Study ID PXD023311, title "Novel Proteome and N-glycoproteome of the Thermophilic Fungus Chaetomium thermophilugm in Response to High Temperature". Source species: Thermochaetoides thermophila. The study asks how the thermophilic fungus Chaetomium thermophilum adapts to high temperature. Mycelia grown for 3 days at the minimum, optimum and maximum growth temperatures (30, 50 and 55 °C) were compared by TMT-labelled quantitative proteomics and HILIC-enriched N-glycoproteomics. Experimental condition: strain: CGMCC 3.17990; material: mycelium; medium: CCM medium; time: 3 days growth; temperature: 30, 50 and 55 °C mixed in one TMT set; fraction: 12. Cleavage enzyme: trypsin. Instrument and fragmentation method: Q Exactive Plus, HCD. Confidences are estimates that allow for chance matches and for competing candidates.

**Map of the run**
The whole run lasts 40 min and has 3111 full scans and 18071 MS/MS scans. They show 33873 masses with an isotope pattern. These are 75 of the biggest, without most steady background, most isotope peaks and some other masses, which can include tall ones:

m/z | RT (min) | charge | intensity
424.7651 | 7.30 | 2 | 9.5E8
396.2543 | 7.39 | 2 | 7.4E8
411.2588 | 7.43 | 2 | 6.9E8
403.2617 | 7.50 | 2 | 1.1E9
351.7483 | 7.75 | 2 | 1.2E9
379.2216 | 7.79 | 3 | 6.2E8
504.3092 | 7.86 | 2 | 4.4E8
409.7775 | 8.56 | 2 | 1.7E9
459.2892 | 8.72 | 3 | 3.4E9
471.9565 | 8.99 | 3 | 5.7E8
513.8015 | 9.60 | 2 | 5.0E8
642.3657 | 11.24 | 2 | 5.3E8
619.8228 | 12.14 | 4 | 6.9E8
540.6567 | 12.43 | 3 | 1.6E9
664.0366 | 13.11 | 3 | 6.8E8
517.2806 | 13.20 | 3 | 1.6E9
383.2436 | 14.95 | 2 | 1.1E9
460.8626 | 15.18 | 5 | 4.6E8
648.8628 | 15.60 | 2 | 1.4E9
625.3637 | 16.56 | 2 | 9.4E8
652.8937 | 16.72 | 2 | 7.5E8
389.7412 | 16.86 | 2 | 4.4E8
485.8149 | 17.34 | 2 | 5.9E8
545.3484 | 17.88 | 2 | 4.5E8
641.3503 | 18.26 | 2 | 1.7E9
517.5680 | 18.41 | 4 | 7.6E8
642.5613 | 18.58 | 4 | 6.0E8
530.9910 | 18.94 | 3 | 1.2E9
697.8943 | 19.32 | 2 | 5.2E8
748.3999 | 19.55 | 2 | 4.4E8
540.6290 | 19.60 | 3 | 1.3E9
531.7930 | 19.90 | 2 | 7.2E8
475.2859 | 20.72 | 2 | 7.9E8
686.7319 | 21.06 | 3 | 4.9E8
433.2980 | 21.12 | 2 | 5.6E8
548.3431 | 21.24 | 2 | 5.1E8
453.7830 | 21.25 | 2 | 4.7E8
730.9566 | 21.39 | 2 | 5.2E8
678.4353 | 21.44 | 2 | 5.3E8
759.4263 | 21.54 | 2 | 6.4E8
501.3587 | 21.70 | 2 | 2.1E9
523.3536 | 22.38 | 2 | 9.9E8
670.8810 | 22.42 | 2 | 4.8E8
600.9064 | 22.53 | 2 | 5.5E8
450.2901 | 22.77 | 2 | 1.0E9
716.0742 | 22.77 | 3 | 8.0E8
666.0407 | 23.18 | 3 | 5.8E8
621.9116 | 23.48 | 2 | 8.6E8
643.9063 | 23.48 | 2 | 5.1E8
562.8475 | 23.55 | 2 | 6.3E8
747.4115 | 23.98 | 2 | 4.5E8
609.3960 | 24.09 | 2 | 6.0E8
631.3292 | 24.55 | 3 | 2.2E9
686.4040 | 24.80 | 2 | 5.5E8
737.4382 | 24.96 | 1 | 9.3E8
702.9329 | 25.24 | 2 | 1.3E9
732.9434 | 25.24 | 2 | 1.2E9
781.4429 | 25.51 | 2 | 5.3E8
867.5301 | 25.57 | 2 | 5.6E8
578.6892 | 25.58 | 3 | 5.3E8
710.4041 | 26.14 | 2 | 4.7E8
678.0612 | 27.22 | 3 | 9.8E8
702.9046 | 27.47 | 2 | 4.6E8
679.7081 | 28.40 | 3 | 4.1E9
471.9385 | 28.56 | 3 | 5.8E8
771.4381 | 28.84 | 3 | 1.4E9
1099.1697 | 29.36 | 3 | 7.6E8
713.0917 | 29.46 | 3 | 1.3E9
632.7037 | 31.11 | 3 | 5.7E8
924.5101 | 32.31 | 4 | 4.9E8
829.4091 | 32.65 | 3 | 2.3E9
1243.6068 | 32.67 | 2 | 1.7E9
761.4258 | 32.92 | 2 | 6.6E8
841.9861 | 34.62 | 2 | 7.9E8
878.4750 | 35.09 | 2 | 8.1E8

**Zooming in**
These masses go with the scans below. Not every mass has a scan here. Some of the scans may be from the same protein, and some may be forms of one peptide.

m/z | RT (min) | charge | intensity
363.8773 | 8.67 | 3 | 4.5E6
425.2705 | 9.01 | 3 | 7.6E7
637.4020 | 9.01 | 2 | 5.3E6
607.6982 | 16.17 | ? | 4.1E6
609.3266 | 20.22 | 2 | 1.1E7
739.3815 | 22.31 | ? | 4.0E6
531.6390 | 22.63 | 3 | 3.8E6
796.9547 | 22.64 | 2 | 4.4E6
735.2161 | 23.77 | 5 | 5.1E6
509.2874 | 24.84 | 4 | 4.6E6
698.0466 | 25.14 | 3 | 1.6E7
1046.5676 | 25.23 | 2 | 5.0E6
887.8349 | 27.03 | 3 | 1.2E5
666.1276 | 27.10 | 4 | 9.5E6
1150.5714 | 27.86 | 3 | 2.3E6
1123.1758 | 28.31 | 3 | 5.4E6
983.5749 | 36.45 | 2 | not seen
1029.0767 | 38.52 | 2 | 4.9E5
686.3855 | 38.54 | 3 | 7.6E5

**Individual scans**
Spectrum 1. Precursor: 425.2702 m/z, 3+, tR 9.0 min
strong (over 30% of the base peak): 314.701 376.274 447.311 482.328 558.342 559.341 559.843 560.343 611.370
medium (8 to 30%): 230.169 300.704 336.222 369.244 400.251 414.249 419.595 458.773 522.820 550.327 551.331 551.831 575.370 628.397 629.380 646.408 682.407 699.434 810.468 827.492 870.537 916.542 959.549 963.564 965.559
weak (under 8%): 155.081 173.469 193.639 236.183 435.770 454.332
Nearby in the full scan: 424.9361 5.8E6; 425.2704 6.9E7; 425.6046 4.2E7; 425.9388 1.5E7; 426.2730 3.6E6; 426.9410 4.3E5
Suggested sequence: [+229.1629]-RLEAQAK[+229.1629] 0.99
Protein: Probable endonuclease LCL3 (CTHT_0013430, G0S1F7, Chaetomium thermophilum)
Fragment ions:
193.64: b(1)²⁺
230.17: intact tag
314.70: b(3)²⁺
376.27: y(1)
414.25: b(5)²⁺
419.60: precursor-NH3³⁺
447.31: y(2)
482.33: b(2)-NH3
558.34: y(3)-NH3
575.37: y(3)
611.37: b(3)-NH3
628.40: b(3)
629.38: y(4)-NH3
646.41: y(4)
682.41: b(4)-NH3
699.43: b(4)
810.47: b(5)-NH3
827.49: b(5)

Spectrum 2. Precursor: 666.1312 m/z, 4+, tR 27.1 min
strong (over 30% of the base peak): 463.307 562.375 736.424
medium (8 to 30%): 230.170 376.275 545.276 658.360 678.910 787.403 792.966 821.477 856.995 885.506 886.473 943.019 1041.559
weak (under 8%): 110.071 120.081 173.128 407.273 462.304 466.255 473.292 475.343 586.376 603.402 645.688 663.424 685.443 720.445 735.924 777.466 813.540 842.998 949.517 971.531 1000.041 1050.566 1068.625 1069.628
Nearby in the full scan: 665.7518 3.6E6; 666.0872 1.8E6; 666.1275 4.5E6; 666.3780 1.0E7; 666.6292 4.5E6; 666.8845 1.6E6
Suggested sequence: [+229.1629]-AEDLEVIK[+229.1629]DLGAGN[+0.9840]GGTVSK[+229.1629] 0.90
Protein: MAP kinase kinase-like protein (CTHT_0051090, G0SDA6, Chaetomium thermophilum)
Fragment ions:
230.17: intact tag
376.28: y(1)
463.31: y(2)
466.26: y(8)-H2O²⁺
473.29: int(K[+229.1629]D)
545.28: b(3)
562.38: y(3)
586.38: int(IK[+229.1629]D)
658.36: b(4)
663.42: y(4)
678.91: b(8)²⁺
685.44: int(VIK[+229.1629]D)
720.45: y(5)
736.42: b(9)²⁺
777.47: y(6)
787.40: b(5)
792.97: b(10)²⁺
821.48: b(11)²⁺
857.00: b(12)²⁺
885.51: b(13)²⁺
886.47: b(6)
943.02: b(14)²⁺
949.52: y(8)
971.53: b(15)²⁺
1000.04: b(16)²⁺
1041.56: b(17)-H2O²⁺
1050.57: b(17)²⁺

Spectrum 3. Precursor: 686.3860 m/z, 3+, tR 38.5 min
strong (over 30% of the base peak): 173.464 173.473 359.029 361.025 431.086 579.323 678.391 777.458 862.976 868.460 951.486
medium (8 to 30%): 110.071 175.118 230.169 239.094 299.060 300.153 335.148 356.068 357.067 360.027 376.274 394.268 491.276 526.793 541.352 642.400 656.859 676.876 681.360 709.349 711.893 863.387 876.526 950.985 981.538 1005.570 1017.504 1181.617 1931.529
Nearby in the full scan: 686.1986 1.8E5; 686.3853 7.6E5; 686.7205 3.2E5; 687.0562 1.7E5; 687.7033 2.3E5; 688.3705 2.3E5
Suggested sequence: [+229.1629]-PLTPDDIAEVVVFVASR 0.99
Protein: Major facilitator superfamily (MFS) profile domain-containing protein (CTHT_0033850, G0S5W4, Chaetomium thermophilum)
Fragment ions:
175.12: y(1)
230.17: intact tag
300.15: int(DIA)
541.35: b(3)
579.32: y(5)
678.39: y(6)
777.46: y(7)
868.46: b(6)
876.53: y(8)
981.54: b(7)
1005.57: y(9)
1181.62: b(9)

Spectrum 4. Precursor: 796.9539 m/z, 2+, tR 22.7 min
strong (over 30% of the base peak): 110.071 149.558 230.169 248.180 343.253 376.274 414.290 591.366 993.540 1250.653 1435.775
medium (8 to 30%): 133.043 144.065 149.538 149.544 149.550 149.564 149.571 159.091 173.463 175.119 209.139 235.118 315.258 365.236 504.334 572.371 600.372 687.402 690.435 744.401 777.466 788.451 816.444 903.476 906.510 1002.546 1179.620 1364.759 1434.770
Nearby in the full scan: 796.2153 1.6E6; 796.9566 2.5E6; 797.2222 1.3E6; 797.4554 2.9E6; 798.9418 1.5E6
Suggested sequence: [+229.1629]-LAWSESVSQK[+229.1629] 0.99
Protein: Trehalose-6-phosphate synthase-like protein (CTHT_0049680, G0SBC0, Chaetomium thermophilum)
Fragment ions:
159.09: imm(W)
230.17: intact tag
315.26: a(1)
343.25: b(1)
376.27: y(1)
414.29: b(2)
504.33: y(2)
572.37: a(3)
591.37: y(3)
600.37: b(3)
687.40: b(4)
690.44: y(4)
777.47: y(5)
788.45: a(5)
816.44: b(5)
903.48: b(6)
906.51: y(6)
993.54: y(7)
1002.55: b(7)
1179.62: y(8)
1250.65: y(9)

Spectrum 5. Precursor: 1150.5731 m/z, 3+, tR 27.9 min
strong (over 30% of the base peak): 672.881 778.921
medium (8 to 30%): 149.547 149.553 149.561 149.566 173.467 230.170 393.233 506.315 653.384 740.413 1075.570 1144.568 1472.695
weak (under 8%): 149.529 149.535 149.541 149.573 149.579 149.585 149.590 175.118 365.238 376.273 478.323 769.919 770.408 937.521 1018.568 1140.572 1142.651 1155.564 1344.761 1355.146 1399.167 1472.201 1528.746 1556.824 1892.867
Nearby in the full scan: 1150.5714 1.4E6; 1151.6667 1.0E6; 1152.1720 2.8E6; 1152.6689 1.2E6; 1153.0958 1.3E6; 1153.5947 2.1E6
Suggested sequence: [+229.1629]-YIFSPSSEFSSSTGADPDLRPTSSLLSSQR via the M+1 peak 0.90
Protein: Palmitoyltransferase PFA4 (PFA4, G0SCX0, Chaetomium thermophilum)
Fragment ions:
175.12: y(1)
230.17: intact tag
365.24: a(1)
393.23: b(1)
478.32: a(2)
506.32: b(2)
653.38: b(3)
672.88: y(12)²⁺
740.41: b(4)
769.92: y(14)-H2O²⁺
770.41: y(14)-NH3²⁺
778.92: y(14)²⁺
1075.57: y(10)
1140.57: b(8)
1144.57: precursor-NH3³⁺
1344.76: y(12)
1355.15: y(26)²⁺
1472.20: y(28)²⁺
1472.70: y(28)²⁺ 13C
1528.75: y(29)²⁺
1556.82: y(14)
1892.87: b(16)

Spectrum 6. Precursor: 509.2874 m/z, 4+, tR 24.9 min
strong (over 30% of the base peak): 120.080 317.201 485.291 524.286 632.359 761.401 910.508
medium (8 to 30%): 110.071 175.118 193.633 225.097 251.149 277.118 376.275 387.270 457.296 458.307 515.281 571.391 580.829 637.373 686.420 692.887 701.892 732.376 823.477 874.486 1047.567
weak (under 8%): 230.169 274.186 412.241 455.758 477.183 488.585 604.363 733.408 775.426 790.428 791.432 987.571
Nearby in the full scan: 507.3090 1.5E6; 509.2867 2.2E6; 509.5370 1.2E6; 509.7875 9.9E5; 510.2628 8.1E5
Suggested sequence: [+229.1629]-SPAFELIHSHDLALVR 0.99
Protein: Small ribosomal subunit protein mS29 (CTHT_0057250, G0SCH5, Chaetomium thermophilum)
Fragment ions:
110.07: imm(H)
120.08: imm(F)
175.12: y(1)
225.10: int(HS)
230.17: intact tag
251.15: int(IH)
274.19: y(2)
277.12: int(FE)
317.20: b(1)
387.27: y(3)
412.24: y(7)²⁺
455.76: y(8)²⁺
457.30: a(3)
458.31: y(4)
477.18: int(HSHD)
485.29: b(3)
488.59: b(11)³⁺
515.28: y(9)-H2O²⁺
524.29: y(9)²⁺
571.39: y(5)
580.83: y(10)²⁺
604.36: a(4)
632.36: b(4)
637.37: y(11)²⁺
686.42: y(6)
692.89: y(12)-H2O²⁺
701.89: y(12)²⁺
732.38: b(11)²⁺
733.41: a(5)
761.40: b(5)
775.43: y(13)²⁺
823.48: y(7)
874.49: b(6)
910.51: y(8)
987.57: b(7)
1047.57: y(9)

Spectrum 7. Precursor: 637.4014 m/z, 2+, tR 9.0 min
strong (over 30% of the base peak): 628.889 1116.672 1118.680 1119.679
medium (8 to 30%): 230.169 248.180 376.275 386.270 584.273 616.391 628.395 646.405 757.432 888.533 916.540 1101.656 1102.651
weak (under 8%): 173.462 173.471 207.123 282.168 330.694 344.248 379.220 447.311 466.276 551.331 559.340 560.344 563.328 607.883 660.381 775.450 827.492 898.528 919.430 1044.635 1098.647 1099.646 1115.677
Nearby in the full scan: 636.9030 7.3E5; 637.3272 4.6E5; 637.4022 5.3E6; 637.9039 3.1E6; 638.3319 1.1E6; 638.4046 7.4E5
Same neutral mass as scan 1, in a different charge state and at about the same time. The peaks in common include scan 1's b(3), b(5), y(1), y(2) and y(4).
Suggested sequence: [+229.1629]-RLEAQAK[+229.1629] 0.95
Protein: Probable endonuclease LCL3 (CTHT_0013430, G0S1F7, Chaetomium thermophilum)
Fragment ions:
230.17: intact tag
376.28: y(1)
379.22: y(5)-H2O²⁺
386.27: b(1)
447.31: y(2)
628.40: b(3)
628.89: precursor-NH3²⁺
646.41: y(4)
757.43: y(5)-H2O
775.45: y(5)
827.49: b(5)
888.53: y(6)
898.53: b(6)

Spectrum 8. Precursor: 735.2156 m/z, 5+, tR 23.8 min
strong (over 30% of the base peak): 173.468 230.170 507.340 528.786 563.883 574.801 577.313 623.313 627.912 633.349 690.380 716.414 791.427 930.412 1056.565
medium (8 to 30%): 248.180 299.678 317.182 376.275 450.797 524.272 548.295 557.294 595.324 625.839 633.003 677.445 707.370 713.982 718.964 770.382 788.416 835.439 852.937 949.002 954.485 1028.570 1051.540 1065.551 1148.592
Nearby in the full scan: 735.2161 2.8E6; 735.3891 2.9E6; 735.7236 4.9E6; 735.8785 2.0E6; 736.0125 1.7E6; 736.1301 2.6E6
Suggested sequence: [+229.1629]-DK[+229.1629]VVLIQVTSPTNIEEEK[+229.1629]EDPENK[+229.1629] via the M+1 peak 0.90
Protein: Trehalose-6-phosphate synthase-like protein (CTHT_0049680, G0SBC0, Chaetomium thermophilum)
Fragment ions:
230.17: intact tag
376.28: y(1)
450.80: b(4)²⁺
507.34: b(5)²⁺
563.88: b(6)²⁺
627.91: b(7)²⁺
677.45: b(8)²⁺
716.41: y(4)
718.96: b(9)-H2O²⁺
788.42: y(9)²⁺
852.94: y(10)²⁺
1065.55: y(14)²⁺

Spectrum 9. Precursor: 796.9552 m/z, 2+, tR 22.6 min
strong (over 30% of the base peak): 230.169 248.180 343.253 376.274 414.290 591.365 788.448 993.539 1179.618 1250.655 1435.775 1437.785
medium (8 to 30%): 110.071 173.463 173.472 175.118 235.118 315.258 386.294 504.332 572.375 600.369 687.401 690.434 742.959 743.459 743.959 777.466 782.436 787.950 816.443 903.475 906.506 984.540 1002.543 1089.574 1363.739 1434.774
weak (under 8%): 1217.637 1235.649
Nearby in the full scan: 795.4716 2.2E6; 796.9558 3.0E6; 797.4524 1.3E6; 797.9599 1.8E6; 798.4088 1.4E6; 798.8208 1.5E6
Same precursor as scan 4 and at about the same time. Shared peaks include scan 4's y(2), y(3), y(4), y(5), y(6), y(7), y(8) and y(9).
Suggested sequence: [+229.1629]-LAWSESVSQK[+229.1629] 0.99
Protein: Trehalose-6-phosphate synthase-like protein (CTHT_0049680, G0SBC0, Chaetomium thermophilum)
Fragment ions:
230.17: intact tag
315.26: a(1)
343.25: b(1)
376.27: y(1)
386.29: a(2)
414.29: b(2)
504.33: y(2)
572.38: a(3)
591.37: y(3)
600.37: b(3)
687.40: b(4)
690.43: y(4)
777.47: y(5)
787.95: precursor-H2O²⁺
788.45: precursor-NH3²⁺
816.44: b(5)
903.48: b(6)
906.51: y(6)
984.54: b(7)-H2O
993.54: y(7)
1002.54: b(7)
1089.57: b(8)
1179.62: y(8)
1217.64: b(9)
1250.66: y(9)

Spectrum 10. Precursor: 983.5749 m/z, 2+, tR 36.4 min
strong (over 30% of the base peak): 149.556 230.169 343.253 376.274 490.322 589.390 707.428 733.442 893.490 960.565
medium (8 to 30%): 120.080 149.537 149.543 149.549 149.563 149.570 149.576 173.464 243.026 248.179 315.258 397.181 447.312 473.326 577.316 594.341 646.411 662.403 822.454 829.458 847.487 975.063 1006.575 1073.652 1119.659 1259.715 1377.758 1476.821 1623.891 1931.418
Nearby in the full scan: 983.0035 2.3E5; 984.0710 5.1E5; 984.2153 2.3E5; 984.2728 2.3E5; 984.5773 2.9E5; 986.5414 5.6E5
Suggested sequence: [+229.1629]-LFVGSNLIADLW[+31.9898]K[+229.1629] 0.90
Protein: mRNA export factor MEX67 (CTHT_0059630, G0SET4, Chaetomium thermophilum)
Fragment ions:
120.08: imm(F)
230.17: intact tag
315.26: a(1)
343.25: b(1)
376.27: y(1)
490.32: b(2)
577.32: y(2)-NH3
589.39: b(3)
594.34: y(2)
646.41: b(4)
707.43: y(3)
733.44: b(5)
822.45: y(4)
847.49: b(6)
893.49: y(5)
960.57: b(7)
975.06: precursor-NH3²⁺
1006.58: y(6)
1073.65: b(8)
1119.66: y(7)
1259.72: b(10)
1377.76: y(10)
1476.82: y(11)
1623.89: y(12)

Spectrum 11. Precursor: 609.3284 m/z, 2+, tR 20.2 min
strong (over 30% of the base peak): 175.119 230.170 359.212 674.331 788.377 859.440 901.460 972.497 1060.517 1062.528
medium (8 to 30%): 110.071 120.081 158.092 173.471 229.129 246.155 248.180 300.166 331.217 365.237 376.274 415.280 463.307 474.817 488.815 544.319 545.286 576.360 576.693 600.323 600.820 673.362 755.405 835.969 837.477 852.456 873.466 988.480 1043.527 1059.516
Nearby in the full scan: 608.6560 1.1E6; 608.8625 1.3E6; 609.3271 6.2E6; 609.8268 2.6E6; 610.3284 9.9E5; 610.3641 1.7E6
Suggested sequence: [+229.1629]-EWENLAAR 0.99
Protein: Trehalose-6-phosphate synthase-like protein (CTHT_0049680, G0SBC0, Chaetomium thermophilum)
Fragment ions:
158.09: y(1)-NH3
175.12: y(1)
229.13: y(2)-NH3
230.17: intact tag
246.16: y(2)
300.17: y(3)-NH3
331.22: a(1)
359.21: b(1)
544.32: y(5)
545.29: b(2)
600.32: precursor-H2O²⁺
600.82: precursor-H2O²⁺ 13C
673.36: y(6)
674.33: b(3)
788.38: b(4)
859.44: y(7)
873.47: a(5)
901.46: b(5)
972.50: b(6)
1043.53: b(7)

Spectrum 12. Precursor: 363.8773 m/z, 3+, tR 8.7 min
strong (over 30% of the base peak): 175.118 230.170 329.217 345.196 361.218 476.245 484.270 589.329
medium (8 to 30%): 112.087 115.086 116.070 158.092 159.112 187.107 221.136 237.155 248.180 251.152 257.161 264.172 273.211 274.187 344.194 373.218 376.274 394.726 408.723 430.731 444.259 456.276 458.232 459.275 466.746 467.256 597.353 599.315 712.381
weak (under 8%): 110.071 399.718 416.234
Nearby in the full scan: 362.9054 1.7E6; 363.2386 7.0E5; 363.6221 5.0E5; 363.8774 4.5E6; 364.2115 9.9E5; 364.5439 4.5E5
Suggested sequence: [+229.1629]-DRLDSVR 0.99
Protein: Trehalose-6-phosphate synthase-like protein (CTHT_0049680, G0SBC0, Chaetomium thermophilum)
Fragment ions:
112.09: imm(R-NH3)
158.09: y(1)-NH3
159.11: int(SV-CO)
175.12: y(1)
187.11: int(SV)
230.17: intact tag
251.15: b(2)²⁺
257.16: y(2)-NH3
274.19: y(2)
344.19: y(3)-NH3
345.20: b(1)
361.22: y(3)
373.22: y(6)²⁺
399.72: b(5)-H2O²⁺
408.72: b(5)²⁺
458.23: y(4)-H2O
476.25: y(4)
484.27: b(2)-NH3
589.33: y(5)
597.35: b(3)-NH3
712.38: b(4)-NH3

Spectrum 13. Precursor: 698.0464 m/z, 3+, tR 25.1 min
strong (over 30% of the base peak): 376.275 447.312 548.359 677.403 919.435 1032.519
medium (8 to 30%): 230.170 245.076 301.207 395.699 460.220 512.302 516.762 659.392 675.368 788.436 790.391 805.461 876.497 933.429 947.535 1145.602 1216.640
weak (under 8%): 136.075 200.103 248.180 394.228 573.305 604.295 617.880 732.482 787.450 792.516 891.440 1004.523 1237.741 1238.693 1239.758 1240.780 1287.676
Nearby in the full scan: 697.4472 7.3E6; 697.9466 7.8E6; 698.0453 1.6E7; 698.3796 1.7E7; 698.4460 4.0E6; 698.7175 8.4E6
Suggested sequence: [+229.1629]-APNYDELLAAQETAK[+229.1629] 0.99
Protein: Probable endonuclease LCL3 (CTHT_0013430, G0S1F7, Chaetomium thermophilum)
Fragment ions:
136.08: imm(Y)
200.10: int(AQ)
230.17: intact tag
245.08: int(DE)
301.21: b(1)
376.28: y(1)
394.23: y(5)-H2O²⁺
447.31: y(2)
512.30: b(3)
548.36: y(3)
659.39: y(4)-H2O
675.37: b(4)
677.40: y(4)
787.45: y(5)-H2O
788.44: y(5)-NH3
790.39: b(5)
805.46: y(5)
876.50: y(6)
891.44: a(6)
919.44: b(6)
947.54: y(7)
1004.52: a(7)
1032.52: b(7)
1145.60: b(8)
1216.64: b(9)
1287.68: b(10)

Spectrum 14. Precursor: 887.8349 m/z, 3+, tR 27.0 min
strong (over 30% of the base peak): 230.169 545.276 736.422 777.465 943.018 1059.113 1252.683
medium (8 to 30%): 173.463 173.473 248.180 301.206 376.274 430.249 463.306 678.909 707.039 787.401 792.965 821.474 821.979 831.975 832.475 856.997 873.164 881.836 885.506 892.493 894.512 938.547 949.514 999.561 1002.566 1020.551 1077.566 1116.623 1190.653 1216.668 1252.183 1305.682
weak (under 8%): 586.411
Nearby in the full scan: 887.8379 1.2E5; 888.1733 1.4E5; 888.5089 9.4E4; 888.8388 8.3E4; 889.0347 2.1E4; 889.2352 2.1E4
Same neutral mass as scan 2, in a different charge state and at about the same time. Shared peaks include that scan's b(11)²⁺, b(12)²⁺, b(13)²⁺, b(14)²⁺, y(1), y(2), y(6) and y(8).
Suggested sequence: [+229.1629]-AEDLEVIK[+229.1629]DLGAGN[+0.9840]GGTVSK[+229.1629] 0.99
Protein: MAP kinase kinase-like protein (CTHT_0051090, G0SDA6, Chaetomium thermophilum)
Fragment ions:
230.17: intact tag
301.21: b(1)
376.27: y(1)
430.25: b(2)
463.31: y(2)
545.28: b(3)
678.91: b(8)²⁺
736.42: b(9)²⁺
777.47: y(6)
787.40: b(5)
792.97: b(10)²⁺
821.47: b(11)²⁺
821.98: b(11)²⁺ 13C
831.98: y(13)²⁺
832.48: y(13)²⁺ 13C
857.00: b(12)²⁺
881.84: precursor-H2O³⁺
885.51: b(13)²⁺
892.49: y(7)
943.02: b(14)²⁺
949.51: y(8)
999.56: b(7)
1002.57: y(16)²⁺
1020.55: y(9)
1059.11: y(17)²⁺
1077.57: y(10)
1116.62: y(18)²⁺
1190.65: y(11)
1305.68: y(12)

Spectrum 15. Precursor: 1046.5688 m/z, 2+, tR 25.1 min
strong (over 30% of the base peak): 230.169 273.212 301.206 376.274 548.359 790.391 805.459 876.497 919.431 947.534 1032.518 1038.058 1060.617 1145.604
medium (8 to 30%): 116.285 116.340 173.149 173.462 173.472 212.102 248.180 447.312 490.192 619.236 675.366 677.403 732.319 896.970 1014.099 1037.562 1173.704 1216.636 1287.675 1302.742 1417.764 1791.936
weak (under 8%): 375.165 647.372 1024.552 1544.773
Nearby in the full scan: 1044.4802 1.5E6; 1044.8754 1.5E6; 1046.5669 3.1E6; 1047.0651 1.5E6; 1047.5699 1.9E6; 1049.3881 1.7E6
The same neutral mass as scan 13, at another charge and at about the same time. Recurring here: that scan's b(10), y(1), y(2), y(3), y(4), y(5), y(6) and y(7).
Suggested sequence: [+229.1629]-APNYDELLAAQETAK[+229.1629] 0.99
Protein: Probable endonuclease LCL3 (CTHT_0013430, G0S1F7, Chaetomium thermophilum)
Fragment ions:
212.10: int(PN)
230.17: intact tag
273.21: a(1)
301.21: b(1)
375.17: int(PNY)
376.27: y(1)
447.31: y(2)
490.19: int(PNYD)
548.36: y(3)
619.24: int(PNYDE)
647.37: a(4)
675.37: b(4)
677.40: y(4)
732.32: int(PNYDEL)
790.39: b(5)
805.46: y(5)
876.50: y(6)
919.43: b(6)
947.53: y(7)
1032.52: b(7)
1037.56: precursor-H2O²⁺
1038.06: precursor-NH3²⁺
1060.62: y(8)
1145.60: b(8)
1173.70: y(9)
1216.64: b(9)
1287.68: b(10)
1302.74: y(10)
1417.76: y(11)
1544.77: b(12)
1791.94: y(14)

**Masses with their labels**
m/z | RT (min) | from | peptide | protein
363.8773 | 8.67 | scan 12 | [+229.1629]-DRLDSVR | Trehalose-6-phosphate synthase-like protein (G0SBC0)
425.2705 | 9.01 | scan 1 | [+229.1629]-RLEAQAK[+229.1629] | Probable endonuclease LCL3 (G0S1F7)
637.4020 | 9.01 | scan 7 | [+229.1629]-RLEAQAK[+229.1629] | Probable endonuclease LCL3 (G0S1F7)
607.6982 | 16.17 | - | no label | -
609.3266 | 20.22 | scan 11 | [+229.1629]-EWENLAAR | Trehalose-6-phosphate synthase-like protein (G0SBC0)
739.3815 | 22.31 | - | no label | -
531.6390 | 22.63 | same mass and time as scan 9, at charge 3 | [+229.1629]-LAWSESVSQK[+229.1629] | Trehalose-6-phosphate synthase-like protein (G0SBC0)
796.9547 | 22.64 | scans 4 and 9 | [+229.1629]-LAWSESVSQK[+229.1629] | Trehalose-6-phosphate synthase-like protein (G0SBC0)
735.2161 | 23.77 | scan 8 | [+229.1629]-DK[+229.1629]VVLIQVTSPTNIEEEK[+229.1629]EDPENK[+229.1629] via the M+1 peak | Trehalose-6-phosphate synthase-like protein (G0SBC0)
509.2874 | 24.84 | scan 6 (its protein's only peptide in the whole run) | [+229.1629]-SPAFELIHSHDLALVR | Small ribosomal subunit protein mS29 (G0SCH5) (rests on one peptide)
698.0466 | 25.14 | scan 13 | [+229.1629]-APNYDELLAAQETAK[+229.1629] | Probable endonuclease LCL3 (G0S1F7)
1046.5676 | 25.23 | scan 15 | [+229.1629]-APNYDELLAAQETAK[+229.1629] | Probable endonuclease LCL3 (G0S1F7)
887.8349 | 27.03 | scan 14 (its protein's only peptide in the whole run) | [+229.1629]-AEDLEVIK[+229.1629]DLGAGN[+0.9840]GGTVSK[+229.1629] | MAP kinase kinase-like protein (G0SDA6) (rests on one peptide)
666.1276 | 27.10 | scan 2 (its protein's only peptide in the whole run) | [+229.1629]-AEDLEVIK[+229.1629]DLGAGN[+0.9840]GGTVSK[+229.1629] | MAP kinase kinase-like protein (G0SDA6) (rests on one peptide)
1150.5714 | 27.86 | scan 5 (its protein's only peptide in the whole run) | [+229.1629]-YIFSPSSEFSSSTGADPDLRPTSSLLSSQR via the M+1 peak | PFA4 (rests on one peptide)
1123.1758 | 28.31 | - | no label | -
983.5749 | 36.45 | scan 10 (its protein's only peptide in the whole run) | [+229.1629]-LFVGSNLIADLW[+31.9898]K[+229.1629] | mRNA export factor MEX67 (G0SET4) (rests on one peptide)
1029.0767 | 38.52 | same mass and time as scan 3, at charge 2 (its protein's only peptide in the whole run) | [+229.1629]-PLTPDDIAEVVVFVASR | Major facilitator superfamily (MFS) profile domain-containing protein (G0S5W4) (rests on one peptide)
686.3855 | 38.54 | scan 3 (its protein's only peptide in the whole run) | [+229.1629]-PLTPDDIAEVVVFVASR | Major facilitator superfamily (MFS) profile domain-containing protein (G0S5W4) (rests on one peptide)

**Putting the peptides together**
- Scans 1, 7, 13 and 15: 2 peptides of Probable endonuclease LCL3 (CTHT_0013430, G0S1F7, Chaetomium thermophilum). These scans cover residues 127-133 and 430-444 of its 885 residues.
- Scans 4, 8, 9, 11 and 12: 4 peptides of Trehalose-6-phosphate synthase-like protein (CTHT_0049680, G0SBC0, Chaetomium thermophilum). These scans cover residues 441-450, 468-474, 495-518 and 769-776 of its 971 residues.